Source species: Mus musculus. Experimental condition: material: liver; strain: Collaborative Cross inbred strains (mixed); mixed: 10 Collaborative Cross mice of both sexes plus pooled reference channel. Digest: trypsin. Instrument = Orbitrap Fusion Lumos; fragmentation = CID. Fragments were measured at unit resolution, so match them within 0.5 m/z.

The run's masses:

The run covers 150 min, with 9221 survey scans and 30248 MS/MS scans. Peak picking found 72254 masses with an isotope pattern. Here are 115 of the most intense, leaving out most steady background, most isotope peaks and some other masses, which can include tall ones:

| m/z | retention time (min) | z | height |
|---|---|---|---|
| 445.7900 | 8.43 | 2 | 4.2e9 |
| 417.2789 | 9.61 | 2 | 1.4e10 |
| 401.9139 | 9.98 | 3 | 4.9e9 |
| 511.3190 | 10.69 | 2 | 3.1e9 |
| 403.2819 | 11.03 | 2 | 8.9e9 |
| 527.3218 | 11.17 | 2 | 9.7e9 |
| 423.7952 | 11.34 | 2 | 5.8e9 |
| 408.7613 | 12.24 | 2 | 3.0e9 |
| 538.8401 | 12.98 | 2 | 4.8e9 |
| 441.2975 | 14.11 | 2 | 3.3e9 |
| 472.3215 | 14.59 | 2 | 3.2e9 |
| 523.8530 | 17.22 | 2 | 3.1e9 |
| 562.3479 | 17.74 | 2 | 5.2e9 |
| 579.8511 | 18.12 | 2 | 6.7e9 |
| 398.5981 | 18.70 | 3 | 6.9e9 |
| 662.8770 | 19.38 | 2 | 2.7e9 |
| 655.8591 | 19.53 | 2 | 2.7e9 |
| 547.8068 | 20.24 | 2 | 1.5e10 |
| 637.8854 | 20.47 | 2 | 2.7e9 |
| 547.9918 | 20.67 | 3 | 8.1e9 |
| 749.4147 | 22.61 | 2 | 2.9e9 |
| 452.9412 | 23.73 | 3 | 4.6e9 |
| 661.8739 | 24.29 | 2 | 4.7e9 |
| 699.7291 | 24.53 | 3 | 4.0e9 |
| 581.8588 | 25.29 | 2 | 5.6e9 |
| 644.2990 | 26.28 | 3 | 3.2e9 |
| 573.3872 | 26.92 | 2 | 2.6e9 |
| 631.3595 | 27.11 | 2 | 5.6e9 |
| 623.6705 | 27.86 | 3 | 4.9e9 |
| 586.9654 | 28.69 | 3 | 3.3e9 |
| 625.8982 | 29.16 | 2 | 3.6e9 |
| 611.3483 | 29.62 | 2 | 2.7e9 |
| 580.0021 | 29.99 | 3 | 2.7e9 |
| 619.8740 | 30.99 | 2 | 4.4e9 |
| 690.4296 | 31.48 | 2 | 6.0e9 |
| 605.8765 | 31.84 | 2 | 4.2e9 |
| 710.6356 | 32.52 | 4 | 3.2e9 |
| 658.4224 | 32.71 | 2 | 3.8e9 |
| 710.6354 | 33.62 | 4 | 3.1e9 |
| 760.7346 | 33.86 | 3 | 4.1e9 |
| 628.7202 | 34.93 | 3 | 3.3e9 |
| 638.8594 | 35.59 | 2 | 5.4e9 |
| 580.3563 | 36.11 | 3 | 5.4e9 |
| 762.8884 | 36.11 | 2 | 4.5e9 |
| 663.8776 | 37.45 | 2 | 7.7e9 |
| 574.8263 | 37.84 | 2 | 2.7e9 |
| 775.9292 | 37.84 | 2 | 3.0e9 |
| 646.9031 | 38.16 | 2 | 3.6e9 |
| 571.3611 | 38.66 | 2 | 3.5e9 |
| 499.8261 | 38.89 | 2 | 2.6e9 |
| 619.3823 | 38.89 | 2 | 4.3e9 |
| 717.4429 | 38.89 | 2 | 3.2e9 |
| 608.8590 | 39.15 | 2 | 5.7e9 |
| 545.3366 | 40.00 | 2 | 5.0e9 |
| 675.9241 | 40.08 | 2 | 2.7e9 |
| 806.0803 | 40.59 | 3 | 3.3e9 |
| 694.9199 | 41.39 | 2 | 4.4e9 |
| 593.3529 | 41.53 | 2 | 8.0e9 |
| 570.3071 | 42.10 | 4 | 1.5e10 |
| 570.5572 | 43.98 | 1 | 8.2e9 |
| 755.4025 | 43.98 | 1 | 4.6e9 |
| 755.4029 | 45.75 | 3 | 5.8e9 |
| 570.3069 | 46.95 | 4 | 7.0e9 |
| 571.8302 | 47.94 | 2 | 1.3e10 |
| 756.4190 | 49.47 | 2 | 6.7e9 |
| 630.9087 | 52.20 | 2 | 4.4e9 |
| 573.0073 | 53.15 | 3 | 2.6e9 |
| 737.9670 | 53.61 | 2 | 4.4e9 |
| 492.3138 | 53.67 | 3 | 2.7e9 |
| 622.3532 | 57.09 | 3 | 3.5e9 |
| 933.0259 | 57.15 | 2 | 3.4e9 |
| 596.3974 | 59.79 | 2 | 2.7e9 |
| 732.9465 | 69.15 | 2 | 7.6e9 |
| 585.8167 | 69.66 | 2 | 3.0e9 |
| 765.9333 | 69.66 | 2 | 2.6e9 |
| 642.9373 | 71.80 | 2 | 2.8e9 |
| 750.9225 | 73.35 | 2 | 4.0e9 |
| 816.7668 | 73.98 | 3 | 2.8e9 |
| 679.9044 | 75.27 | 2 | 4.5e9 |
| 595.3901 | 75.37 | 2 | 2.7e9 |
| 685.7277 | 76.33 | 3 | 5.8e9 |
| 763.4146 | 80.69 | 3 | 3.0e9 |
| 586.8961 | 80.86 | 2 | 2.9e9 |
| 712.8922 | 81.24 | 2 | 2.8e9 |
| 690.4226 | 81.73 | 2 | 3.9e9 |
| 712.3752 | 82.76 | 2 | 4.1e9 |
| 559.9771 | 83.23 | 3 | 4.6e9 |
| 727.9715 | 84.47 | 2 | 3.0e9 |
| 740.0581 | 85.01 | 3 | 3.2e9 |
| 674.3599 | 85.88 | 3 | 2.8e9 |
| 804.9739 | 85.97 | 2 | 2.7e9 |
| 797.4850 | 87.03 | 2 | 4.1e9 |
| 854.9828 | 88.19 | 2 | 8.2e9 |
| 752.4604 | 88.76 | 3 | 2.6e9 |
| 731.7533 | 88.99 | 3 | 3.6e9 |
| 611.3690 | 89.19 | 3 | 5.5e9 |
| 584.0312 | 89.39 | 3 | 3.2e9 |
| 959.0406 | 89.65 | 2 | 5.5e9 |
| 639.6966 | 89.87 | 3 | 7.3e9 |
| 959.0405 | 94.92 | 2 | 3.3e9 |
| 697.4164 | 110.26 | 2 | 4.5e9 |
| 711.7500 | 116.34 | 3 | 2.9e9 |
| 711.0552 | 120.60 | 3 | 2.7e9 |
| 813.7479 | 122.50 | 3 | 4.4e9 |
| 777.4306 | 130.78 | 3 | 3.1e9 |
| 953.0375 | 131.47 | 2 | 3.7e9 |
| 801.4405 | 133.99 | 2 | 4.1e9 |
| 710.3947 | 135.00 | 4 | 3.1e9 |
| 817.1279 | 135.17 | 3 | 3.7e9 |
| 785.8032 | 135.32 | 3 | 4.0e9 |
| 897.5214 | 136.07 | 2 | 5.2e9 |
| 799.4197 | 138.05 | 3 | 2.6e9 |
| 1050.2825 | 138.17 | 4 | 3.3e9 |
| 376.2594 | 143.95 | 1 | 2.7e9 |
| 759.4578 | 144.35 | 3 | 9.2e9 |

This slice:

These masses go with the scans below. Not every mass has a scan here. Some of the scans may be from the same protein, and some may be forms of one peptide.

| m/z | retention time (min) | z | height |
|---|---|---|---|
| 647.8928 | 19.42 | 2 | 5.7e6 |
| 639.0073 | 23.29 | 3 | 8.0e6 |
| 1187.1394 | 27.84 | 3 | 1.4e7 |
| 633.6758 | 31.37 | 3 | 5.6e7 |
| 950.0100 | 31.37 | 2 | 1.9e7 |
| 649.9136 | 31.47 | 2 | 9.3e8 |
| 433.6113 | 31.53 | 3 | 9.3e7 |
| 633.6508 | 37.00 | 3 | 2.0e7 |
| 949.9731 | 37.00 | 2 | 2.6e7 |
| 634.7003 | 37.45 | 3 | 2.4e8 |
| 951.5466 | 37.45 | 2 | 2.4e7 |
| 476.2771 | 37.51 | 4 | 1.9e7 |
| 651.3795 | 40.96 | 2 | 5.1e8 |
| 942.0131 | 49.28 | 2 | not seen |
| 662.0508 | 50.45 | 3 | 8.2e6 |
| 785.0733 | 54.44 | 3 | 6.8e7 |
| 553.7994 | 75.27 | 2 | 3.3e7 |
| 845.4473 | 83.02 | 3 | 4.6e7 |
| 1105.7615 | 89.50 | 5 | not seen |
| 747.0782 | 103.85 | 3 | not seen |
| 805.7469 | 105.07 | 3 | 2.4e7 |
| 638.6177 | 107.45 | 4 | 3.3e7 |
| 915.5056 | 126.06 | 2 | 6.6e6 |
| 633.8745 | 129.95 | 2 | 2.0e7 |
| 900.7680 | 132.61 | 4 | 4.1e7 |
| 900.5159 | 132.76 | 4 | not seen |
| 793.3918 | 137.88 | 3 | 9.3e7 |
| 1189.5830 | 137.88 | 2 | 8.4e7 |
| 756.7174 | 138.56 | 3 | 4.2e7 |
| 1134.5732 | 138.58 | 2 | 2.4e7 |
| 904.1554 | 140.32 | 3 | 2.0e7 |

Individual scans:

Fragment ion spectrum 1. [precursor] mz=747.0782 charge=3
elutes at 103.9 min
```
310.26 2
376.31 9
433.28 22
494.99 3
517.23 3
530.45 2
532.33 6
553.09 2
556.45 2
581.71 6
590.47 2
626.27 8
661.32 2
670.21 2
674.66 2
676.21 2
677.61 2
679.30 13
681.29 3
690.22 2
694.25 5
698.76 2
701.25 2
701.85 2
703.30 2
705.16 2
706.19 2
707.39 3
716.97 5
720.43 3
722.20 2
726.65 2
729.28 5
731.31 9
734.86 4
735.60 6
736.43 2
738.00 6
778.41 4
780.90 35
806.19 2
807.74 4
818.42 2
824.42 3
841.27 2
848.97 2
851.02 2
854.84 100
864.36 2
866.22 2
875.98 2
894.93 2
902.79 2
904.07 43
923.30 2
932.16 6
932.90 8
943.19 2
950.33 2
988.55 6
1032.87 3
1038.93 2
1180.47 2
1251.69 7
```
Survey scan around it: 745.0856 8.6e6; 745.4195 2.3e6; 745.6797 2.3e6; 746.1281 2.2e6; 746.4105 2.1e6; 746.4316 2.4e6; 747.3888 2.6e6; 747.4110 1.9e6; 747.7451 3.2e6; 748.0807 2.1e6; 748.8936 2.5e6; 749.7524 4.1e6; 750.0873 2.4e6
Peak annotations:
| m/z | ion |
|---|---|
| 376.31 | y1+ +K(tmt) |
| 433.28 | y2+ +G |
| 532.33 | y3+ +V |
| 679.30 | y4+ +F |
| 778.41 | y5+ +V |
| 988.55 | y7+ +PL |
| 494.99 | y7++ |
| 738.00 | y12++ |
| 1180.47 | b9+ |
| 1251.69 | b10+ +A |
| 626.27 | b10++ |
| 731.31 | b12++ +PL |
| 780.90 | b13++ +V |
| 854.84 | b14++ +F |
| 904.07 | b15++ +V |
| 932.90 | b16++ +G |
| 517.23 | b8-H2O++ |
| 581.71 | b9-H2O++ |
Proposed peptide: (tmt)-YMGSPNATEAPLVFVGK(tmt) (secure, 99%)
Source protein: Cytosol aminopeptidase (Lap3, Q9CPY7)

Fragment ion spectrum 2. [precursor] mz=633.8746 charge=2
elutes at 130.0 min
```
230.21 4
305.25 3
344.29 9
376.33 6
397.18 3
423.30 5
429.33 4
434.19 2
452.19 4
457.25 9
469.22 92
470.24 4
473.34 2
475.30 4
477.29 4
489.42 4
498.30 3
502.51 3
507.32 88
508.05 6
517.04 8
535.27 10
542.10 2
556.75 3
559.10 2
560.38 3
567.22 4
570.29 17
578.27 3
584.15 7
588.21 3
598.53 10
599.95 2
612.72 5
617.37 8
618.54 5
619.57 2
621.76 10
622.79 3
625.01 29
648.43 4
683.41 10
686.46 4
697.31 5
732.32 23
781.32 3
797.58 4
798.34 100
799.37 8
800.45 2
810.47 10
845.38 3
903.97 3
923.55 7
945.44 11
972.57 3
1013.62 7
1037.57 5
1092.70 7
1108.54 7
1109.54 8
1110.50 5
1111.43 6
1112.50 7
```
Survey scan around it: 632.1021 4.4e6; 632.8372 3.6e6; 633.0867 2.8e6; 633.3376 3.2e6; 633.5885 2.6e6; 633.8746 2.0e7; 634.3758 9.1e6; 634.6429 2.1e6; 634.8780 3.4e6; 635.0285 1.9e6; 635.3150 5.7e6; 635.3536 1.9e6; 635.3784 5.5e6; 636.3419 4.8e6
Peak annotations:
| m/z | ion |
|---|---|
| 469.22 | y3+ +FFR |
| 584.15 | y4+ +D |
| 697.31 | y5+ +I |
| 810.47 | y6+ +L |
| 923.55 | y7+ +L |
| 344.29 | b1+ +(tmt)-N |
| 457.25 | b2+ +L |
| 570.29 | b3+ +L |
| 683.41 | b4+ +I |
| 798.34 | b5+ +D |
| 945.44 | b6+ +F |
| 1092.70 | b7+ +F |
| 452.19 | y3-NH3+ |
| 567.22 | y4-NH3+ |
| 781.32 | b5-NH3+ |
| 429.33 | a2+ |
| 625.01 | precursor-H2O++ |
| 470.24 | y3+ 13C |
| 799.37 | b5+ 13C |
Proposed peptide: (tmt)-NLLIDFFR (secure, 99%)
Source protein: Ribosome production factor 2 homolog (Rpf2, Q9JJ80)

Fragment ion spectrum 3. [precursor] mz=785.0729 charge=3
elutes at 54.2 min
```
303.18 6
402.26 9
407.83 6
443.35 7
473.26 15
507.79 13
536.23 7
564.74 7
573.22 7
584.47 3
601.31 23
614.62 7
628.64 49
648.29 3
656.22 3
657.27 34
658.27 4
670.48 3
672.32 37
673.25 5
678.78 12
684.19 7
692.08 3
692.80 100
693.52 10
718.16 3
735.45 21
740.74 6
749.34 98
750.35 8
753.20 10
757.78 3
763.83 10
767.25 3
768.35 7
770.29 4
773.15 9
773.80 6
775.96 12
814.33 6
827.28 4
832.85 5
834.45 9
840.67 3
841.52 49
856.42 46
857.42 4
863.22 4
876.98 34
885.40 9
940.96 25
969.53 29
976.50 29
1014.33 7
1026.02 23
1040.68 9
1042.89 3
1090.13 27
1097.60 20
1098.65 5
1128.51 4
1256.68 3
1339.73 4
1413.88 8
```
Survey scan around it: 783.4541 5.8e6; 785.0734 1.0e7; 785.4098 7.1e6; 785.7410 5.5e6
Peak annotations:
| m/z | ion |
|---|---|
| 303.18 | y2+ +QR |
| 402.26 | y3+ +V |
| 473.26 | y4+ +A |
| 601.31 | y5+ +Q |
| 672.32 | y6+ +A |
| 856.42 | y8+ +AL |
| 969.53 | y9+ +L |
| 1040.68 | y10+ +A |
| 1097.60 | y11+ +G |
| 1339.73 | y14+ +GGQ |
| 670.48 | y14++ |
| 770.29 | y16++ +AE |
| 814.33 | b4+ |
| 407.83 | b4++ |
| 885.40 | b5+ +A |
| 443.35 | b5++ |
| 1014.33 | b6+ +E |
| 507.79 | b6++ |
| 536.23 | b7++ +G |
| 1128.51 | b8+ +G |
| 564.74 | b8++ |
| 1256.68 | b9+ +Q |
| 628.64 | b9++ |
| 657.27 | b10++ +G |
| 692.80 | b11++ +A |
| 749.34 | b12++ +L |
| 841.52 | b14++ +AL |
| 876.98 | b15++ +A |
| 940.96 | b16++ +Q |
| 976.50 | b17++ +A |
| 1026.02 | b18++ +V |
| 1090.13 | b19++ +Q |
| 768.35 | y7-NH3+ |
| 648.29 | b10-H2O++ |
| 775.96 | b13-H2O++ |
| 673.25 | y6+ 13C |
| 1098.65 | y11+ 13C |
Proposed peptide: (tmt)-C(cam)THWAEGGQGALALAQAVQR (secure, 99%)
Source protein: C-1-tetrahydrofolate synthase, cytoplasmic (Mthfd1, Q922D8)

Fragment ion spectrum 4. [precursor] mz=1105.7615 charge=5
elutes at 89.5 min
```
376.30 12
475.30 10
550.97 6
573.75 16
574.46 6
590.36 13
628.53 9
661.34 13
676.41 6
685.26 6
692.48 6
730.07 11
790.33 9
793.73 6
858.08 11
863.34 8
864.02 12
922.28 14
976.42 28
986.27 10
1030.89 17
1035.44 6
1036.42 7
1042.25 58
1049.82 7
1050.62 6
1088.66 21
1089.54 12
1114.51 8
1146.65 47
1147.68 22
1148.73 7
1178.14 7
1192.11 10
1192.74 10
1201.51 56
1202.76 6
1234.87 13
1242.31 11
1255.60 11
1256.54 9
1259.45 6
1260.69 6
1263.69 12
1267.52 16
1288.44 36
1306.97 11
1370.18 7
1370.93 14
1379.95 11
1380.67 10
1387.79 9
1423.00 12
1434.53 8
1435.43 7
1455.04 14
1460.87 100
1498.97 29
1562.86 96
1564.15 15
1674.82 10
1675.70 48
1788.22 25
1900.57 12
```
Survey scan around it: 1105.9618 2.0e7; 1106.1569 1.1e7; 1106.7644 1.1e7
Peak annotations: no assignments
Proposed peptide: no peptide assigned

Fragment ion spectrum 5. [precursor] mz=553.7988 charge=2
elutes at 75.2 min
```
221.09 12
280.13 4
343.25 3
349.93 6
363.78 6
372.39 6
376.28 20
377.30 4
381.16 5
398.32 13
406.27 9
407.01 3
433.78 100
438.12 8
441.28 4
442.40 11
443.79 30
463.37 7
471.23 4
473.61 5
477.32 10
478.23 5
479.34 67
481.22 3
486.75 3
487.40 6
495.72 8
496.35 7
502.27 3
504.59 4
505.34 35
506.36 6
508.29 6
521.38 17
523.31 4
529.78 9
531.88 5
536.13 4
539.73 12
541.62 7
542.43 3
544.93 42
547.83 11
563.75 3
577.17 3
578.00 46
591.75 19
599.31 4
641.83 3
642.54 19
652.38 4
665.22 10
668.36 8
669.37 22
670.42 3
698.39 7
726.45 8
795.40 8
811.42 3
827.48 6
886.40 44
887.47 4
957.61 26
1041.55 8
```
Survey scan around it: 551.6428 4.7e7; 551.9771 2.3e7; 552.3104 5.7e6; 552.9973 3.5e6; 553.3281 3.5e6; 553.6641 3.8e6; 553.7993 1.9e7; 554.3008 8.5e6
Peak annotations:
| m/z | ion |
|---|---|
| 221.09 | y2+ +AM |
| 381.16 | y3+ +C(cam) |
| 438.12 | y4+ +G |
| 665.22 | y6+ +NL |
| 343.25 | b1+ +(tmt)-L |
| 442.40 | b2+ +V |
| 669.37 | b4+ +NL |
| 726.45 | b5+ +G |
| 886.40 | b6+ +C(cam) |
| 957.61 | b7+ +A |
| 652.38 | b4-NH3+ |
| 544.93 | precursor-H2O++ |
| 670.42 | b4+ 13C |
| 887.47 | b6+ 13C |
Proposed peptide: (tmt)-LVNLGC(cam)AM (secure, 99%)
Source protein: Adenosylhomocysteinase (Ahcy, P50247)

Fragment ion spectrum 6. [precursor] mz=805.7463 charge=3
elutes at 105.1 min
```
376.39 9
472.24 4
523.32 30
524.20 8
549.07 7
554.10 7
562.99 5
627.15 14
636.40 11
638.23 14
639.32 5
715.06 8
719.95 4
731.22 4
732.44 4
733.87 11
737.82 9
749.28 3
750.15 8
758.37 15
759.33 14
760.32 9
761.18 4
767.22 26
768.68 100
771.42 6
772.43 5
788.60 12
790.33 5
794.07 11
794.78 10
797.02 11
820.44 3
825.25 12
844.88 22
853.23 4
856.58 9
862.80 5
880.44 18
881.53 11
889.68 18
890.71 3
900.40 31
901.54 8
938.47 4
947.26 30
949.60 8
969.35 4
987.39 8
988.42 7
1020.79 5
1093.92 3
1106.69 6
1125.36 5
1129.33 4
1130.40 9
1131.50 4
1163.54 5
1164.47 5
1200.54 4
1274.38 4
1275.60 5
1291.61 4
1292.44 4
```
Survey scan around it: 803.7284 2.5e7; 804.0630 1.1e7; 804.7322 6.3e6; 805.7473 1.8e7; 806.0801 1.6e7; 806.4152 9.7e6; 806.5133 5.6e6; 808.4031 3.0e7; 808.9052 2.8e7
Peak annotations:
| m/z | ion |
|---|---|
| 376.39 | y1+ +K(tmt) |
| 523.32 | y2+ +F |
| 638.23 | y3+ +D |
| 767.22 | y4+ +E |
| 880.44 | y5+ +I |
| 1163.54 | y8+ +DAD(-h2o) |
| 1291.61 | y9+ +Q |
| 715.06 | y10++ +H |
| 758.37 | y11++ +S |
| 472.24 | b2+ +(tmt)-IE |
| 771.42 | b4+ +WL |
| 900.40 | b5+ +E |
| 987.39 | b6+ +S |
| 627.15 | b8++ +HQ |
| 719.95 | b10++ +DA |
| 768.68 | b11++ +D(-h2o) |
| 825.25 | b12++ +I |
| 889.68 | b13++ +E |
| 947.26 | b14++ +D |
| 524.20 | y2+ 13C |
| 639.32 | y3+ 13C |
| 881.53 | y5+ 13C |
| 901.54 | b5+ 13C |
| 1292.44 | y9+ 13C |
Proposed peptide: (tmt)-IEWLESHQDAD(-h2o)IEDFK(tmt) (favoured, 75%); alternatively (tmt)-IEWLESHQD(-h2o)ADIEDFK(tmt) (outside chance, 15%)
Source protein: Endoplasmic reticulum chaperone BiP (Hspa5, P20029)

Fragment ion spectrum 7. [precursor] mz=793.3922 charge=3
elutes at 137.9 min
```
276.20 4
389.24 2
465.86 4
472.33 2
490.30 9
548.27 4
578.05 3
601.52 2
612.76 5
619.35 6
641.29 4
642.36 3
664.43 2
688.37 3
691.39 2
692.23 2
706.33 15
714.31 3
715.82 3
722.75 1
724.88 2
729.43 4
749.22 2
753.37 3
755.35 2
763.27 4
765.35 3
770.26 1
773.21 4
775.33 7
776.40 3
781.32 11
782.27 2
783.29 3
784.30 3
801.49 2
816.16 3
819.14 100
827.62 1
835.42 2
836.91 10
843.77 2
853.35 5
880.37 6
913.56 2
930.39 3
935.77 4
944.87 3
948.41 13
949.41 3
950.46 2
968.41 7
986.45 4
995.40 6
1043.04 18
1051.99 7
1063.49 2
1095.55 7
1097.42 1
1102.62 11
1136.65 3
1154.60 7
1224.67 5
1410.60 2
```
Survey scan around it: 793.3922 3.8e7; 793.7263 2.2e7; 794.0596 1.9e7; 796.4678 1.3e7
Peak annotations:
| m/z | ion |
|---|---|
| 276.20 | y2+ +TR |
| 389.24 | y3+ +L |
| 490.30 | y4+ +T |
| 619.35 | y5+ +E |
| 706.33 | y6+ +S |
| 853.35 | y7+ +F |
| 968.41 | y8+ +D |
| 1097.42 | y9+ +E |
| 1154.60 | y10+ +G |
| 715.82 | y12++ +FE |
| 714.31 | b4+ |
| 801.49 | b5+ +S |
| 948.41 | b6+ +F |
| 1095.55 | b7+ +F |
| 1224.67 | b8+ +E |
| 641.29 | b9++ +G |
| 1410.60 | b10+ +E |
| 763.27 | b11++ +D |
| 836.91 | b12++ +F |
| 880.37 | b13++ +S |
| 995.40 | b15++ +ET |
| 1051.99 | b16++ +L |
| 1102.62 | b17++ +T |
| 688.37 | y6-H2O+ |
| 781.32 | y13-NH3++ |
| 986.45 | b15-H2O++ |
| 1043.04 | b16-H2O++ |
| 949.41 | b6+ 13C |
Proposed peptide: (tmt)-IEIESFFEGEDFSETLTR (secure, 99%)
Source protein: Endoplasmic reticulum chaperone BiP (Hspa5, P20029)

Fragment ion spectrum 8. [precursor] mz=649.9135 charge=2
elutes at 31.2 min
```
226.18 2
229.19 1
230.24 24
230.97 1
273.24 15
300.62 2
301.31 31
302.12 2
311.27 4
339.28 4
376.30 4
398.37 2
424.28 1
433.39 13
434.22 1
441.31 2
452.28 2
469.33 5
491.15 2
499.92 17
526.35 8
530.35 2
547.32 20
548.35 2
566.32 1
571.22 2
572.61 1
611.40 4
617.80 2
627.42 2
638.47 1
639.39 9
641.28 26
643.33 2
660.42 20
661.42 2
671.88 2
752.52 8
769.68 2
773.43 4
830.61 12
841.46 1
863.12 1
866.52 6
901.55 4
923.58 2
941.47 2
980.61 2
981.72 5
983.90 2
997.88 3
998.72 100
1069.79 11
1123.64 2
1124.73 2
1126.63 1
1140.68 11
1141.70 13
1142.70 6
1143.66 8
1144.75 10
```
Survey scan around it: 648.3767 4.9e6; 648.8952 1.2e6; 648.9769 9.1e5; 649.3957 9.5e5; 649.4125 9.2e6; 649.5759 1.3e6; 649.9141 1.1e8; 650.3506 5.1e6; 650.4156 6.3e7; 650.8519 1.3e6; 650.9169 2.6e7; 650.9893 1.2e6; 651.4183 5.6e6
Peak annotations:
| m/z | ion |
|---|---|
| 376.30 | y1+ +K(tmt) |
| 433.39 | y2+ +G |
| 547.32 | y3+ +N |
| 660.42 | y4+ +L |
| 773.43 | y5+ +I |
| 830.61 | y6+ +G |
| 901.55 | y7+ +A |
| 998.72 | y8+ +P |
| 499.92 | y8++ |
| 301.31 | b1+ +(tmt)-A |
| 469.33 | b3+ +PA |
| 526.35 | b4+ +G |
| 639.39 | b5+ +I |
| 752.52 | b6+ +L |
| 866.52 | b7+ +N |
| 530.35 | y3-NH3+ |
| 981.72 | y8-NH3+ |
| 273.24 | a1+ |
| 441.31 | a3+ |
| 611.40 | a5+ |
| 641.28 | precursor-H2O++ |
| 434.22 | y2+ 13C |
| 548.35 | y3+ 13C |
| 661.42 | y4+ 13C |
Proposed peptide: (tmt)-APAGILNGK(tmt) (secure, 99%)
Source protein: C-1-tetrahydrofolate synthase, cytoplasmic (Mthfd1, Q922D8)

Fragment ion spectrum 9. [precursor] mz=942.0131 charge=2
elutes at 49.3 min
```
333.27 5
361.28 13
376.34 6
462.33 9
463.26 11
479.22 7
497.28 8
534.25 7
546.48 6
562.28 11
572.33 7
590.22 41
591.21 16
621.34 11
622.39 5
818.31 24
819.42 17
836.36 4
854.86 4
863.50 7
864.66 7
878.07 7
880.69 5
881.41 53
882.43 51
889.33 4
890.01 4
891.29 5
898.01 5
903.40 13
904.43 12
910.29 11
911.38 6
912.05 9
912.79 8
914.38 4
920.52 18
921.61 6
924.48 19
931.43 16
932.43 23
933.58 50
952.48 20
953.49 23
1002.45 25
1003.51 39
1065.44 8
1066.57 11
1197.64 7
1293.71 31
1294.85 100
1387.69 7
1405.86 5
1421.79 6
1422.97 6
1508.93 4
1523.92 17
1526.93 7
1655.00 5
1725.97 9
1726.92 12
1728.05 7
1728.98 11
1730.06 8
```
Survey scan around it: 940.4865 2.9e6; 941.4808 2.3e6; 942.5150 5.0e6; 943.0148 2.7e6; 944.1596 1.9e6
Peak annotations:
| m/z | ion |
|---|---|
| 376.34 | y1+ +K(tmt) |
| 463.26 | y2+ +S |
| 534.25 | y3+ +A |
| 621.34 | y4+ +S |
| 881.41 | y6+ +PY |
| 952.48 | y7+ +A |
| 1065.44 | y8+ +I |
| 1293.71 | y10+ +PM |
| 1421.79 | y11+ +Q |
| 361.28 | b1+ +(tmt)-M |
| 462.33 | b2+ +T |
| 590.22 | b3+ +Q |
| 818.31 | b5+ +PM |
| 931.43 | b6+ +I |
| 1002.45 | b7+ +A |
| 863.50 | y6-H2O+ |
| 572.33 | b3-H2O+ |
| 914.38 | b6-NH3+ |
| 333.27 | a1+ |
| 562.28 | a3+ |
| 903.40 | a6+ |
| 591.21 | b3+ 13C |
| 622.39 | y4+ 13C |
Proposed peptide: (tmt)-MTQPMIAPYSASK(tmt) (secure, 99%)
Source protein: 11-beta-hydroxysteroid dehydrogenase 1 (Hsd11b1, P50172)

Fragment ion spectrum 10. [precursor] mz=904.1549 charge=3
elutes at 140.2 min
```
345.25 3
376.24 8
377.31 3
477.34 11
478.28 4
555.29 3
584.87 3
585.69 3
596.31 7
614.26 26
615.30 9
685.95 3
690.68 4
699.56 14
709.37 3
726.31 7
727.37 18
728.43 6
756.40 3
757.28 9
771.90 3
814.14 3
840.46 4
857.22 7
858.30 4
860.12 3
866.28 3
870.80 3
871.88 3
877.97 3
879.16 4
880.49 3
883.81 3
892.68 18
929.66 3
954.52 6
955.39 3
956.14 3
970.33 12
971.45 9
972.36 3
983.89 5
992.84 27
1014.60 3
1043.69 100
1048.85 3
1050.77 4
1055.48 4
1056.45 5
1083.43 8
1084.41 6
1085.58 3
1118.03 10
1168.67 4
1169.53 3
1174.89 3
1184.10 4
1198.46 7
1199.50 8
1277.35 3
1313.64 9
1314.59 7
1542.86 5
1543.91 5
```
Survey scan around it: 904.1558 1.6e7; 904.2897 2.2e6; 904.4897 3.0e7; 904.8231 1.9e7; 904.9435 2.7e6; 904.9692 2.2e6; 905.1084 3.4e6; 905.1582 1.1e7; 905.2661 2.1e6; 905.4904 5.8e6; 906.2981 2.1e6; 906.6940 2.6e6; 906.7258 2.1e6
Peak annotations:
| m/z | ion |
|---|---|
| 376.24 | y1+ +K(tmt) |
| 477.34 | y2+ +T |
| 614.26 | y3+ +H |
| 727.37 | y4+ +I |
| 840.46 | y5+ +L |
| 954.52 | y6+ +N |
| 1168.67 | y8+ +LT |
| 584.87 | y8++ |
| 699.56 | y11++ +GGD |
| 757.28 | y12++ +D |
| 345.25 | b1+ +(tmt)-D |
| 726.31 | b5+ |
| 857.22 | b6+ +M |
| 970.33 | b7+ +I |
| 1083.43 | b8+ +L |
| 1198.46 | b9+ +D |
| 1313.64 | b10+ +D |
| 685.95 | b11++ +G |
| 771.90 | b13++ +GD |
| 1118.03 | b19++ |
| 596.31 | y3-H2O+ |
| 992.84 | y16++ or b17++ |
| 377.31 | y1+ 13C |
| 478.28 | y2+ 13C |
| 615.30 | y3+ 13C |
| 728.43 | y4+ 13C |
| 858.30 | b6+ 13C |
| 955.39 | y6+ 13C |
| 971.45 | b7+ 13C |
| 1084.41 | b8+ 13C |
| 1169.53 | y8+ 13C |
| 1314.59 | b10+ 13C |
Proposed peptide: (tmt)-DGPLNMILDDGGDLTNLIHTK(tmt) (secure, 99%)
Source protein: Adenosylhomocysteinase (Ahcy, P50247)

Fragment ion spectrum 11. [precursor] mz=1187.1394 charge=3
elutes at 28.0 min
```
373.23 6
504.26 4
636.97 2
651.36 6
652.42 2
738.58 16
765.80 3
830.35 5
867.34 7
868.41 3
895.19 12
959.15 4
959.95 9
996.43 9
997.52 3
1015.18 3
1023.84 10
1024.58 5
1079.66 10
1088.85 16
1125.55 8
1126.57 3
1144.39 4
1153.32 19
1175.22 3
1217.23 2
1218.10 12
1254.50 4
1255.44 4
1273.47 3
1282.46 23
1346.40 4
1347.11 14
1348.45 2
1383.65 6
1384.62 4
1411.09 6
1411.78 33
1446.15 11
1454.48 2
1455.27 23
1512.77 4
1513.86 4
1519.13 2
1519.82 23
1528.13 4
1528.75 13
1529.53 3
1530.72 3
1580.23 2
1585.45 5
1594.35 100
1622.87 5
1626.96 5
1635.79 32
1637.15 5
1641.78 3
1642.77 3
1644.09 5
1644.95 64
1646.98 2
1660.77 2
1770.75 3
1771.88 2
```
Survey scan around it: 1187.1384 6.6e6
Peak annotations:
| m/z | ion |
|---|---|
| 373.23 | y3+ +TPR |
| 504.26 | y4+ +M |
| 651.36 | y5+ +F |
| 996.43 | y8+ +EES |
| 1383.65 | y11+ +EEE |
| 636.97 | b8++ |
| 1530.72 | b10+ +EE |
| 765.80 | b10++ |
| 830.35 | b11++ +E |
| 895.19 | b12++ +E |
| 1023.84 | b14++ +EE |
| 1088.85 | b15++ +E |
| 1153.32 | b16++ +E |
| 1282.46 | b18++ +EE |
| 1411.09 | b20++ +EE |
| 1454.48 | b21++ +S |
| 1528.13 | b22++ +F |
| 1644.09 | b24++ +MT |
| 1519.13 | b22-H2O++ |
| 1519.82 | b22-NH3++ |
| 1079.66 | y17++ or b15-H2O++ |
| 652.42 | y5+ 13C |
Proposed peptide: (tmt)-QHC(cam)TEEEEEEEEEEEEEEEESFMTPR as its M+1 isotope (probable, 90%); alternatively (tmt)-Q(deam)HC(cam)TEEEEEEEEEEEEEEEESFMTPR (outside chance, 5%)
Source protein: Serine/threonine-protein phosphatase 4 regulatory subunit 2 (Ppp4r2, Q0VGB7)

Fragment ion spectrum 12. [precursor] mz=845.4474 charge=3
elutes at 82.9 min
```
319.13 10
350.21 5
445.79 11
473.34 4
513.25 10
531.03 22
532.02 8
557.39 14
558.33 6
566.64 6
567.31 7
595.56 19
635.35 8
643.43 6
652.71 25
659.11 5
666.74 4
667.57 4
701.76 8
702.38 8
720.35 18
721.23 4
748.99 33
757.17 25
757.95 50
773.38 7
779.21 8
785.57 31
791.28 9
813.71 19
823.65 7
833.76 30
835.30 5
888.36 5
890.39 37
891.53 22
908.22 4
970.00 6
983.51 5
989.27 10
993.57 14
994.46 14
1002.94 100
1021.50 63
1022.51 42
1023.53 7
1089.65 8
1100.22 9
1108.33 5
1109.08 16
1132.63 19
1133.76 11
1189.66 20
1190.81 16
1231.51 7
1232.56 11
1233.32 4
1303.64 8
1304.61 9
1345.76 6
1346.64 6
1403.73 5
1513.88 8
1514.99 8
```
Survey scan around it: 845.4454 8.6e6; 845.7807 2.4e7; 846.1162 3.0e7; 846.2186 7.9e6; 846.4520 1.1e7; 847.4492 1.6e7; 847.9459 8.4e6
Peak annotations:
| m/z | ion |
|---|---|
| 319.13 | y2+ +HY |
| 531.03 | y4+ +PD |
| 888.36 | y5+ +K(tmt) |
| 1132.63 | y7+ +PF |
| 1189.66 | y8+ +G |
| 595.56 | y8++ |
| 1303.64 | y9+ +N |
| 652.71 | y9++ |
| 1513.88 | y11+ +PI |
| 757.17 | y11++ |
| 908.22 | y14++ +LGM |
| 989.27 | y15++ +Y |
| 557.39 | b3+ +(tmt)-QAQ |
| 720.35 | b4+ +Y |
| 833.76 | b5+ +L |
| 890.39 | b6+ +G |
| 445.79 | b6++ |
| 1021.50 | b7+ +M |
| 1231.51 | b9+ +PI |
| 1345.76 | b10+ +N |
| 701.76 | b11++ +G |
| 1002.94 | b14++ +PFK(tmt) |
| 1109.08 | b16++ +PD |
| 785.57 | b17+++ +H |
| 513.25 | y4-H2O+ |
| 643.43 | y9-H2O++ |
| 993.57 | b14-H2O++ or a7+ |
| 532.02 | y4+ 13C |
| 558.33 | b3+ 13C |
| 721.23 | b4+ 13C |
| 891.53 | b6+ 13C |
| 1022.51 | b7+ 13C |
| 1133.76 | y7+ 13C |
| 1190.81 | y8+ 13C |
| 1346.64 | b10+ 13C |
| 1514.99 | y11+ 13C |
Proposed peptide: (tmt)-QAQYLGMPINGPFK(tmt)PDHY (secure, 99%)
Source protein: Adenosylhomocysteinase (Ahcy, P50247)

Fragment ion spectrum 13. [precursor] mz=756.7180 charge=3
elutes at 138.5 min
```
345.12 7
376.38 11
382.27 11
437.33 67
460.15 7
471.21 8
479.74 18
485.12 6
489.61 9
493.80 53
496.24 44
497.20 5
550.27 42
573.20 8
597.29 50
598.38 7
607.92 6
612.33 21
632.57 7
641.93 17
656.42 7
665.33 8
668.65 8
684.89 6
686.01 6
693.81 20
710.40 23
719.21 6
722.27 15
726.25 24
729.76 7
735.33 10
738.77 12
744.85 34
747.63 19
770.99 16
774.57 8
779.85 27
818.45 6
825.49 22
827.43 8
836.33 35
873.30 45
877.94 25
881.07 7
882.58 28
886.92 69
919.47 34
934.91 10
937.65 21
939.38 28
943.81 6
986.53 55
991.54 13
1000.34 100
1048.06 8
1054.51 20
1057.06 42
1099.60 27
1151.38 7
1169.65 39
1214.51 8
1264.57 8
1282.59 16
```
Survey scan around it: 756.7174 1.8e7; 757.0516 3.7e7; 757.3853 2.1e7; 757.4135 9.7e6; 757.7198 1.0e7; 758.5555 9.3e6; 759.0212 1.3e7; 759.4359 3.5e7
Against scan 10, the neutral mass is about 442.31 Da lighter. Shared peaks include scan 10's b1+ and b5+. Shifted by that mass, divided by the ion's charge: scan 10's b13++ to 550.27 (b8++ here).
Peak annotations:
| m/z | ion |
|---|---|
| 382.27 | y3+ +LIH |
| 496.24 | y4+ +N |
| 597.29 | y5+ +T |
| 710.40 | y6+ +L |
| 825.49 | y7+ +D |
| 882.58 | y8+ +G |
| 939.38 | y9+ +G |
| 1054.51 | y10+ +D |
| 1169.65 | y11+ +D |
| 1282.59 | y12+ +L |
| 641.93 | y12++ |
| 345.12 | b1+ +(tmt)-D |
| 612.33 | b4+ +GPL |
| 726.25 | b5+ +N |
| 873.30 | b6+ +M(ox) |
| 437.33 | b6++ |
| 986.53 | b7+ +I |
| 493.80 | b7++ |
| 1099.60 | b8+ +L |
| 550.27 | b8++ |
| 1214.51 | b9+ +D |
| 607.92 | b9++ |
| 665.33 | b10++ +D |
| 693.81 | b11++ +G |
| 722.27 | b12++ +G |
| 779.85 | b13++ +D |
| 836.33 | b14++ +L |
| 886.92 | b15++ +T |
| 1000.34 | b17++ +NL |
| 1057.06 | b18++ +I |
| 1264.57 | y12-H2O+ |
| 656.42 | b10-H2O++ |
| 684.89 | b11-H2O++ |
| 770.99 | b13-H2O++ |
| 827.43 | b14-H2O++ |
| 877.94 | b15-H2O++ |
| 934.91 | b16-H2O++ |
| 991.54 | b17-H2O++ |
| 1048.06 | b18-H2O++ |
| 471.21 | a3+ |
| 497.20 | y4+ 13C |
| 598.38 | y5+ 13C |
Proposed peptide: (tmt)-DGPLNM(ox)ILDDGGDLTNLIH (secure, 99%)
Source protein: Adenosylhomocysteinase (Ahcy, P50247)

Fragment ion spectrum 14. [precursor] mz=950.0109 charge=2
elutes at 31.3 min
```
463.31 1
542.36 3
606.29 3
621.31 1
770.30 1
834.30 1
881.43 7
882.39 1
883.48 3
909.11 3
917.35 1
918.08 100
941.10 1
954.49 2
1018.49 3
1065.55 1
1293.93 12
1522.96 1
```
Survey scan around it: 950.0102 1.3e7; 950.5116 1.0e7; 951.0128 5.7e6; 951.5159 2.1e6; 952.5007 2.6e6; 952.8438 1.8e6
Compared with scan 9, this peptide measures about 16.00 Da heavier. Shared peaks include scan 9's y2+, y4+, y6+ and y8+. Shifted by that mass: scan 9's b3+ to 606.29, b5+ to 834.30, b7+ to 1018.49.
Peak annotations:
| m/z | ion |
|---|---|
| 463.31 | y2+ +SK(tmt) |
| 621.31 | y4+ +SA |
| 881.43 | y6+ +PY |
| 1065.55 | y8+ +IA |
| 606.29 | b3+ +(tmt)-M(ox)TQ |
| 834.30 | b5+ +PM |
| 1018.49 | b7+ +IA |
| 882.39 | y6+ 13C |
Proposed peptide: (tmt)-M(ox)TQPMIAPYSASK(tmt) (secure, 99%)
Source protein: 11-beta-hydroxysteroid dehydrogenase 1 (Hsd11b1, P50172)

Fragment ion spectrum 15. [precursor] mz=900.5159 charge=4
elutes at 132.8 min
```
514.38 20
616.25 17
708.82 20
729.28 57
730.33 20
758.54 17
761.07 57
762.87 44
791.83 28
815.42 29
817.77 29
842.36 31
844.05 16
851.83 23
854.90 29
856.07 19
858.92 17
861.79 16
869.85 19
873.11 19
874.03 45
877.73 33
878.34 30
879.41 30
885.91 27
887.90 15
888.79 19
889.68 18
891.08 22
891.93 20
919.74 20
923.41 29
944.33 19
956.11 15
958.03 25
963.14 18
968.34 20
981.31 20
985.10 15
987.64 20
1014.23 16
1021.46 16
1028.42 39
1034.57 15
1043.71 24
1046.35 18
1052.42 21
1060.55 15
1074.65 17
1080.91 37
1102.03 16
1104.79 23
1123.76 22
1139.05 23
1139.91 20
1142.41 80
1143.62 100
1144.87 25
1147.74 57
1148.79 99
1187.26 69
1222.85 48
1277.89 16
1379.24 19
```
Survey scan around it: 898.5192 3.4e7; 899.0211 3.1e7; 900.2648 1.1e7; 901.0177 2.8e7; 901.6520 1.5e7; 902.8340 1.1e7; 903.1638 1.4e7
Peak annotations:
| m/z | ion |
|---|---|
| 987.64 | y7+ |
| 1143.62 | y16++ |
| 762.87 | y16+++ |
| 1187.26 | y17++ +S |
| 1222.85 | y18++ +A |
| 1379.24 | y21++ +NAQ |
| 616.25 | b4+ |
| 729.28 | b5+ +I |
| 842.36 | b6+ +I |
| 1028.42 | b22+++ |
| 1142.41 | b26+++ |
| 1080.91 | y26+++ or b24+++ |
| 730.33 | b5+ 13C |
Proposed peptide: (tmt)-EISGIINAQASPK(tmt)EEC(cam)ALEIIK(tmt)GTALR (secure, 99%)
Source protein: 11-beta-hydroxysteroid dehydrogenase 1 (Hsd11b1, P50172)

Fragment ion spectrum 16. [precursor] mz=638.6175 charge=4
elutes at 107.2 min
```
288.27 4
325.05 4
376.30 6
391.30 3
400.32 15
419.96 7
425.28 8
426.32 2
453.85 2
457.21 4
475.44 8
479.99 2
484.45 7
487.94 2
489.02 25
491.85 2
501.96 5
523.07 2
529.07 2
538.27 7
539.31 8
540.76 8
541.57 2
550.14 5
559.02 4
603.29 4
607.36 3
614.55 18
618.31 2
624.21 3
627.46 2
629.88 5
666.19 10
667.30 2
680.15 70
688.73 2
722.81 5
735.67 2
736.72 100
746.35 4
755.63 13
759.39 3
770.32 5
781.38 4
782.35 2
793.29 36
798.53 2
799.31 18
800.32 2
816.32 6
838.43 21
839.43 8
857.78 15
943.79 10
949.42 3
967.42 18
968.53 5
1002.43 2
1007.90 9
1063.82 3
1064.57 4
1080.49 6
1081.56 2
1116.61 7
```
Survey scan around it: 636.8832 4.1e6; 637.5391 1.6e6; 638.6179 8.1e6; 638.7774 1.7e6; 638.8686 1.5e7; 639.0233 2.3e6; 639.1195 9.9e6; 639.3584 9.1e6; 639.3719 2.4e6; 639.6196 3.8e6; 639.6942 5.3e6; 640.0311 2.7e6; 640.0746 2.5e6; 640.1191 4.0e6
Peak annotations:
| m/z | ion |
|---|---|
| 288.27 | y2+ +IR |
| 425.28 | y3+ +H |
| 538.27 | y4+ +L |
| 666.19 | y5+ +Q |
| 781.38 | y6+ +D |
| 838.43 | y7+ +G |
| 967.42 | y8+ +E |
| 1080.49 | y9+ +I |
| 540.76 | y9++ |
| 489.02 | b4++ |
| 614.55 | b7++ +PPG |
| 680.15 | b8++ +M |
| 736.72 | b9++ +I |
| 857.78 | b11++ +IE |
| 943.79 | b13++ +GD |
| 1007.90 | b14++ +Q |
| 755.63 | b16+++ +LH |
| 949.42 | y8-H2O+ |
| 793.29 | b10++ or b17+++ |
| 426.32 | y3+ 13C |
| 667.30 | y5+ 13C |
| 782.35 | y6+ 13C |
| 839.43 | y7+ 13C |
| 968.53 | y8+ 13C |
| 1081.56 | y9+ 13C |
Proposed peptide: (tmt)-FEIK(tmt)PPGMIIEGDQLHIR (secure, 99%)
Source protein: Platelet endothelial cell adhesion molecule (Pecam1, Q08481)

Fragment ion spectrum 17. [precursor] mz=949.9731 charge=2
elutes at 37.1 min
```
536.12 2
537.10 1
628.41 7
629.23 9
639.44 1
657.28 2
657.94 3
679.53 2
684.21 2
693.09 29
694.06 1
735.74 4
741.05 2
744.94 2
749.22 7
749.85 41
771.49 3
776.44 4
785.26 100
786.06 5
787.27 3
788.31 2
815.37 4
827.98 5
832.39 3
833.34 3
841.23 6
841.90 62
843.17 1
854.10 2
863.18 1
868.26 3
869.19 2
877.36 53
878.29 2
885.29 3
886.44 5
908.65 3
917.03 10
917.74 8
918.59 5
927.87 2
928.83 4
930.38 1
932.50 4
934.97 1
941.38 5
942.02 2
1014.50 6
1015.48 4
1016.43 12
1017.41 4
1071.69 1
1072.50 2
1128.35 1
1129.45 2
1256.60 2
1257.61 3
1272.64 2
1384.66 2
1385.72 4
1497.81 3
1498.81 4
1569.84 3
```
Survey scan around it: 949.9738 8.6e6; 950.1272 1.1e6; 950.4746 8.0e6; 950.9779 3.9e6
Compared with scan 3, the neutral mass is about 454.27 Da lighter. Recurring here: scan 3's b9+, b11++, b14++ and b15++. Shifted by that mass, divided by the ion's charge: that scan's b17++ to 749.85 (b12++ here).
Peak annotations:
| m/z | ion |
|---|---|
| 771.49 | y8+ |
| 628.41 | b3+ +(tmt)-C(cam)TH |
| 1256.60 | b9+ |
| 629.23 | b9++ |
| 1384.66 | b11+ +GA |
| 693.09 | b11++ |
| 1497.81 | b12+ +L |
| 749.85 | b12++ |
| 785.26 | b13++ +A |
| 841.90 | b14++ +L |
| 877.36 | b15++ +A |
Proposed peptide: (tmt)-C(cam)THWAEGGQGALALAQ (secure, 99%)
Source protein: C-1-tetrahydrofolate synthase, cytoplasmic (Mthfd1, Q922D8)

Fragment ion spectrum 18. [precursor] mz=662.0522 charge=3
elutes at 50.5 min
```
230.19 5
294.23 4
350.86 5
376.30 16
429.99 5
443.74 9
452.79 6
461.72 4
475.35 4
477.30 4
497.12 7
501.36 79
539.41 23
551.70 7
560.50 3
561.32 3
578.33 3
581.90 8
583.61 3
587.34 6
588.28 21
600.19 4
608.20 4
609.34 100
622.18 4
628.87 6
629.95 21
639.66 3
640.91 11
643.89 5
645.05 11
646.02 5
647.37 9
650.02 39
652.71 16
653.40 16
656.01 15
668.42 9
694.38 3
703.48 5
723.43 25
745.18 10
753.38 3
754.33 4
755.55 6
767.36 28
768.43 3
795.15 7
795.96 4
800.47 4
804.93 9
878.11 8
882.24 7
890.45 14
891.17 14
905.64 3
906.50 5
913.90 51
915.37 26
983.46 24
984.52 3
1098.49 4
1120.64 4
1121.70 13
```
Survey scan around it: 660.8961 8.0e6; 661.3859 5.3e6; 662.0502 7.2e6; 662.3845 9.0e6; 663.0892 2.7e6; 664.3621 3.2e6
Peak annotations:
| m/z | ion |
|---|---|
| 376.30 | y1+ +K(tmt) |
| 539.41 | y2+ +Y |
| 668.42 | y3+ +E |
| 767.36 | y4+ +V |
| 983.46 | y6+ +TD |
| 1098.49 | y7+ +D |
| 587.34 | b1+ +(tmt)-K(tmt) |
| 350.86 | b2++ +L |
| 443.74 | b3++ +W |
| 501.36 | b4++ +D |
| 609.34 | b6++ +TD |
| 723.43 | b8++ +VE |
| 804.93 | b9++ +Y |
| 650.02 | b7-H2O++ |
| 768.43 | y4+ 13C |
Proposed peptide: (tmt)-K(tmt)LWDTDVEYK(tmt) (secure, 99%)
Source protein: Transducin beta-like protein 2 (Tbl2, Q9R099)

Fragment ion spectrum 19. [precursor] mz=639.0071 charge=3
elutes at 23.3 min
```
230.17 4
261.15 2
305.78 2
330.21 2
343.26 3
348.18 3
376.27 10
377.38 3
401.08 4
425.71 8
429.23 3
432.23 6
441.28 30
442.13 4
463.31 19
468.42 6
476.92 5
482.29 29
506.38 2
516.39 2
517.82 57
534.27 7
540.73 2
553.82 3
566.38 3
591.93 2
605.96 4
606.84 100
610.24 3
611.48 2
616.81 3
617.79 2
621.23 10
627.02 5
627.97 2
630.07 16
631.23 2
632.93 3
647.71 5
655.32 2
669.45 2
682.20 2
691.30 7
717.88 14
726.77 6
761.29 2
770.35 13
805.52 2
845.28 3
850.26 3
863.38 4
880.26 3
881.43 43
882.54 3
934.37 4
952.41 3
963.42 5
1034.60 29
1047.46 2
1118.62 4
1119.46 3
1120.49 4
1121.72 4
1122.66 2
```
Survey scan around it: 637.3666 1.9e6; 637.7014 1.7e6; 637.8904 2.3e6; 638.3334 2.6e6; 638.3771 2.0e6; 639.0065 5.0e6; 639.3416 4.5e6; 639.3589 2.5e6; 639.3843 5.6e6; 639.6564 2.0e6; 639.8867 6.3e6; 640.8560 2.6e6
Relative to scan 14, this peptide measures about 15.99 Da heavier. The peaks in common include scan 14's y2+, y4+ and y6+. Shifted by that mass: that scan's b5+ to 850.26, b7+ to 1034.60.
Peak annotations:
| m/z | ion |
|---|---|
| 376.27 | y1+ +K(tmt) |
| 463.31 | y2+ +S |
| 534.27 | y3+ +A |
| 621.23 | y4+ +S |
| 881.43 | y6+ +PY |
| 441.28 | y6++ |
| 952.41 | y7+ +A |
| 476.92 | y7++ |
| 606.84 | y9++ +M(ox)I |
| 850.26 | b5+ |
| 963.42 | b6+ +I |
| 482.29 | b6++ |
| 1034.60 | b7+ +A |
| 517.82 | b7++ |
| 566.38 | b8++ +P |
| 691.30 | b10++ +YS |
| 726.77 | b11++ +A |
| 717.88 | b11-H2O++ |
| 770.35 | b12++ or y12++ |
| 377.38 | y1+ 13C |
| 882.54 | y6+ 13C |
Proposed peptide: (tmt)-M(ox)TQPM(ox)IAPYSASK(tmt) (secure, 99%)
Source protein: 11-beta-hydroxysteroid dehydrogenase 1 (Hsd11b1, P50172)

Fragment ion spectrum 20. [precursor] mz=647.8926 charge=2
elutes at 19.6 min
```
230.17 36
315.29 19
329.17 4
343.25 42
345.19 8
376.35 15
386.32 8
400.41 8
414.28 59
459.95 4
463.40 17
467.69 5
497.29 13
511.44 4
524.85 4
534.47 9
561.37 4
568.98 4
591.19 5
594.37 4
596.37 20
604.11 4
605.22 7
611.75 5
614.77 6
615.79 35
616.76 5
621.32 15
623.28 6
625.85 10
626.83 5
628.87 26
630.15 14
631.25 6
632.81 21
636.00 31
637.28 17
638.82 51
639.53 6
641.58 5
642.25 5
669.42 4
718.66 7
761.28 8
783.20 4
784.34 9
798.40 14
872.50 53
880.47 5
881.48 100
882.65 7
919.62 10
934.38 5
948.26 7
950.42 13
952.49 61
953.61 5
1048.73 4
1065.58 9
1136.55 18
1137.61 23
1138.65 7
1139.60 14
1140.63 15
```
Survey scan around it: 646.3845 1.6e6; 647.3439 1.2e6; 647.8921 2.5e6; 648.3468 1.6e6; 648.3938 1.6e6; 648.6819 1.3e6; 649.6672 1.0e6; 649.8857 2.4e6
Compared with scan 9, the neutral mass is about 588.24 Da lighter. Shared peaks include that scan's y1+, y2+, y3+, y4+, y6+ and y7+. Moved by the same mass: that scan's b6+ to 343.25 (b1+ here), b7+ to 414.28 (b2+ here).
Peak annotations:
| m/z | ion |
|---|---|
| 376.35 | y1+ +K(tmt) |
| 463.40 | y2+ +S |
| 534.47 | y3+ +A |
| 621.32 | y4+ +S |
| 784.34 | y5+ +Y |
| 881.48 | y6+ +P |
| 952.49 | y7+ +A |
| 343.25 | b1+ +(tmt)-I |
| 414.28 | b2+ +A |
| 511.44 | b3+ +P |
| 761.28 | b5+ +YS |
| 919.62 | b7+ +AS |
| 315.29 | a1+ |
| 386.32 | a2+ |
| 638.82 | precursor-H2O++ |
| 882.65 | y6+ 13C |
| 953.61 | y7+ 13C |
Proposed peptide: (tmt)-IAPYSASK(tmt) (secure, 99%)
Source protein: 11-beta-hydroxysteroid dehydrogenase 1 (Hsd11b1, P50172)

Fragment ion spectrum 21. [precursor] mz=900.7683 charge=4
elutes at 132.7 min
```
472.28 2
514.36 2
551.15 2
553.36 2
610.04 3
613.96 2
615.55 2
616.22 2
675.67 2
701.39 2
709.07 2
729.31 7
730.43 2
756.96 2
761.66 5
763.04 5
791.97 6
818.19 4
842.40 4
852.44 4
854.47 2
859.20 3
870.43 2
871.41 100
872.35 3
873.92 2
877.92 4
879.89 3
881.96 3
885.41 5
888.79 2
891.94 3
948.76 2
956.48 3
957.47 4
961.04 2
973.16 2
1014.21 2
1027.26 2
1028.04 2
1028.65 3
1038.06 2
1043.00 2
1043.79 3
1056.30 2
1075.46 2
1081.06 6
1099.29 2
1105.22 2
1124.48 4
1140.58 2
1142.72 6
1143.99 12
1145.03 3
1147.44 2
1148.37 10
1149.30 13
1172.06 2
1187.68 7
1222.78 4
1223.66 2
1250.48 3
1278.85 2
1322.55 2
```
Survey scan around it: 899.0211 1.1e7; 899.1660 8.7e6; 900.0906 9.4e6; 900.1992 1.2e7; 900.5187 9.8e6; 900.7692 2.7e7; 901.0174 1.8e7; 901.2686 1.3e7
Peak annotations:
| m/z | ion |
|---|---|
| 1143.99 | y16++ |
| 1222.78 | y18++ +AS |
| 729.31 | b5+ |
| 842.40 | b6+ +I |
| 956.48 | b7+ +N |
| 871.41 | b20+++ |
| 730.43 | b5+ 13C |
Proposed peptide: (tmt)-EISGIINAQASPK(tmt)EEC(cam)ALEIIK(tmt)GTALR as its M+1 isotope (secure, 98%)
Source protein: 11-beta-hydroxysteroid dehydrogenase 1 (Hsd11b1, P50172)

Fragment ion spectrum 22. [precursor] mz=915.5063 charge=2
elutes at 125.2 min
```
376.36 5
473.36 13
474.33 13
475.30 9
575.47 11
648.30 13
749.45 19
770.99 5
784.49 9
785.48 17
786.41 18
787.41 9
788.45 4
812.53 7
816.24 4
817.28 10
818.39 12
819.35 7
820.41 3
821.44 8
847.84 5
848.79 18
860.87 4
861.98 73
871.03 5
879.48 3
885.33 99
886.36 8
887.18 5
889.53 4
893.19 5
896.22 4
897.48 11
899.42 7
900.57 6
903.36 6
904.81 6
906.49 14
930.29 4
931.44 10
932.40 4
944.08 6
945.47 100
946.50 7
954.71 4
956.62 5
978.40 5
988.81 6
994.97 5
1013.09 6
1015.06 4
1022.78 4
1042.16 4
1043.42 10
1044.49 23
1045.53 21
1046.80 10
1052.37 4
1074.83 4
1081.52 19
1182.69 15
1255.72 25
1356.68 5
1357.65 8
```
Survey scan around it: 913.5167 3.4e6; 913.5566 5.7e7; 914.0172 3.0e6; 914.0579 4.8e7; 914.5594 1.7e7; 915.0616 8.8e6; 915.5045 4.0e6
Peak annotations:
| m/z | ion |
|---|---|
| 575.47 | y6+ |
| 885.33 | y10+ |
| 1081.52 | y12+ +PV |
| 1182.69 | y13+ +T |
| 648.30 | b4+ |
| 749.45 | b5+ +T |
| 945.47 | b7+ +PV |
| 1255.72 | b11+ |
| 818.39 | a6+ |
| 906.49 | precursor-H2O++ |
| 886.36 | y10+ 13C |
| 946.50 | b7+ 13C |
Proposed peptide: (tmt)-ASFITPVPGGVGPMTVA (favoured, 80%)
Source protein: C-1-tetrahydrofolate synthase, cytoplasmic (Mthfd1, Q922D8) (or a close relative), if the peptide is right

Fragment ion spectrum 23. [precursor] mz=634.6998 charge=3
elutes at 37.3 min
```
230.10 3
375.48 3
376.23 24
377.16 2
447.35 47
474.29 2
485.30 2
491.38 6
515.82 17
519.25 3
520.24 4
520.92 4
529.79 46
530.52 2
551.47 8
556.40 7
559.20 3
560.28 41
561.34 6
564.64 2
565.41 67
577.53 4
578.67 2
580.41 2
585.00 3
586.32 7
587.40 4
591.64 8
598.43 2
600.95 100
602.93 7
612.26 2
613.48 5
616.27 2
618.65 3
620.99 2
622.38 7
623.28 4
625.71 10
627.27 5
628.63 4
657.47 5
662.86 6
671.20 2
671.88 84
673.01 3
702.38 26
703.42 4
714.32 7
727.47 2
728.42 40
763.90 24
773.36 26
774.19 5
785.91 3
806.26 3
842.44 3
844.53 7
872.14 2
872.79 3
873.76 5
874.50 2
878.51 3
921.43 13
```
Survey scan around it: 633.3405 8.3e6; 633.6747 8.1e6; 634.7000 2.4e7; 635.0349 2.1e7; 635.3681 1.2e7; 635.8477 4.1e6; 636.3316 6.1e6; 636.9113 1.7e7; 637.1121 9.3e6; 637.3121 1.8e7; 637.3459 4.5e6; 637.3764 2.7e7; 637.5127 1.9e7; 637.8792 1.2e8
Peak annotations:
| m/z | ion |
|---|---|
| 376.23 | y1+ +K(tmt) |
| 447.35 | y2+ +A |
| 560.28 | y3+ +I |
| 702.38 | y5+ +AA |
| 773.36 | y6+ +A |
| 844.53 | y7+ +A |
| 491.38 | y8++ +H |
| 921.43 | b6+ |
| 529.79 | b7++ +H |
| 565.41 | b8++ +A |
| 600.95 | b9++ +A |
| 671.88 | b11++ +AA |
| 728.42 | b12++ +I |
| 763.90 | b13++ +A |
| 377.16 | y1+ 13C |
| 561.34 | y3+ 13C |
| 703.42 | y5+ 13C |
| 774.19 | y6+ 13C |
Proposed peptide: (tmt)-IFSTQDHAAAAIAK(tmt) (secure, 99%)
Source protein: Adenosylhomocysteinase (Ahcy, P50247)

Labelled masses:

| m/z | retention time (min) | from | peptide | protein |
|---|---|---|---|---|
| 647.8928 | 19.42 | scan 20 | (tmt)-IAPYSASK(tmt) | Hsd11b1 |
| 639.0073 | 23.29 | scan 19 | (tmt)-M(ox)TQPM(ox)IAPYSASK(tmt) | Hsd11b1 |
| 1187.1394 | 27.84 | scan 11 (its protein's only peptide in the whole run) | (tmt)-QHC(cam)TEEEEEEEEEEEEEEEESFMTPR as its M+1 isotope | Ppp4r2 (rests on one peptide) |
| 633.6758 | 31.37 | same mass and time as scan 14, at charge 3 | (tmt)-M(ox)TQPMIAPYSASK(tmt) | Hsd11b1 |
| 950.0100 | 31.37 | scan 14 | (tmt)-M(ox)TQPMIAPYSASK(tmt) | Hsd11b1 |
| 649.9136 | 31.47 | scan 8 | (tmt)-APAGILNGK(tmt) | Mthfd1 |
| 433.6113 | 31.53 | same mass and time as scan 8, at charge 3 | (tmt)-APAGILNGK(tmt) | Mthfd1 |
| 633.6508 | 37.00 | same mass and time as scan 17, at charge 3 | (tmt)-C(cam)THWAEGGQGALALAQ | Mthfd1 |
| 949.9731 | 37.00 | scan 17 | (tmt)-C(cam)THWAEGGQGALALAQ | Mthfd1 |
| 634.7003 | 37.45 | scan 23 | (tmt)-IFSTQDHAAAAIAK(tmt) | Ahcy |
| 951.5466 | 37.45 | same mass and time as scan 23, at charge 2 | (tmt)-IFSTQDHAAAAIAK(tmt) | Ahcy |
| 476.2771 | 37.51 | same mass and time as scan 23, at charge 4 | (tmt)-IFSTQDHAAAAIAK(tmt) | Ahcy |
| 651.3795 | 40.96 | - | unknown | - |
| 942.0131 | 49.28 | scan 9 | (tmt)-MTQPMIAPYSASK(tmt) | Hsd11b1 |
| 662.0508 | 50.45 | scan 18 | (tmt)-K(tmt)LWDTDVEYK(tmt) | Tbl2 |
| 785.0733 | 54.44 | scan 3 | (tmt)-C(cam)THWAEGGQGALALAQAVQR | Mthfd1 |
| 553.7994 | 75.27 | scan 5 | (tmt)-LVNLGC(cam)AM | Ahcy |
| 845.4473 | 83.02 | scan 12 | (tmt)-QAQYLGMPINGPFK(tmt)PDHY | Ahcy |
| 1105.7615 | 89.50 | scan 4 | unknown | - |
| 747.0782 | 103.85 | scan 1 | (tmt)-YMGSPNATEAPLVFVGK(tmt) | Lap3 |
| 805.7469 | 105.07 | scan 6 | (tmt)-IEWLESHQDAD(-h2o)IEDFK(tmt) (site uncertain) | Hspa5 |
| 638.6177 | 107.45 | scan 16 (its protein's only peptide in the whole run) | (tmt)-FEIK(tmt)PPGMIIEGDQLHIR | Pecam1 (rests on one peptide) |
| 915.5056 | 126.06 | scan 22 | (tmt)-ASFITPVPGGVGPMTVA (uncertain) | Mthfd1 (or a close relative), if the peptide is right |
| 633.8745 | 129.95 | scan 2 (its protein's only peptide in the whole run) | (tmt)-NLLIDFFR | Rpf2 (rests on one peptide) |
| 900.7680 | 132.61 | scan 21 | (tmt)-EISGIINAQASPK(tmt)EEC(cam)ALEIIK(tmt)GTALR as its M+1 isotope | Hsd11b1 |
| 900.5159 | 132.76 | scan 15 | (tmt)-EISGIINAQASPK(tmt)EEC(cam)ALEIIK(tmt)GTALR | Hsd11b1 |
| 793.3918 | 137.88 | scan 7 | (tmt)-IEIESFFEGEDFSETLTR | Hspa5 |
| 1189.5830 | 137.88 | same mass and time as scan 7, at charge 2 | (tmt)-IEIESFFEGEDFSETLTR | Hspa5 |
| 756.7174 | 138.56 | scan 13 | (tmt)-DGPLNM(ox)ILDDGGDLTNLIH | Ahcy |
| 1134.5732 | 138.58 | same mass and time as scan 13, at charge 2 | (tmt)-DGPLNM(ox)ILDDGGDLTNLIH | Ahcy |
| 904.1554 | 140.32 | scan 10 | (tmt)-DGPLNMILDDGGDLTNLIHTK(tmt) | Ahcy |

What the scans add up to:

- Scans 3, 8 and 17: 3 peptides of C-1-tetrahydrofolate synthase, cytoplasmic (Mthfd1, Q922D8). These scans cover residues 2-10 and 785-804 of its 935 residues. Scan 22 may belong here too.
- Scans 5, 10, 12, 13 and 23: 5 peptides of Adenosylhomocysteinase (Ahcy, P50247). These scans cover residues 81-94, 122-142, 344-351 and 413-430 of its 432 residues.
- Scans 6 and 7: 2 peptides of Endoplasmic reticulum chaperone BiP (Hspa5, P20029). These scans cover residues 308-325 and 603-618 of its 655 residues.
- Scans 9, 14, 15, 19, 20 and 21: 3 peptides of 11-beta-hydroxysteroid dehydrogenase 1 (Hsd11b1, P50172). These scans cover residues 175-187 and 226-252 of its 292 residues.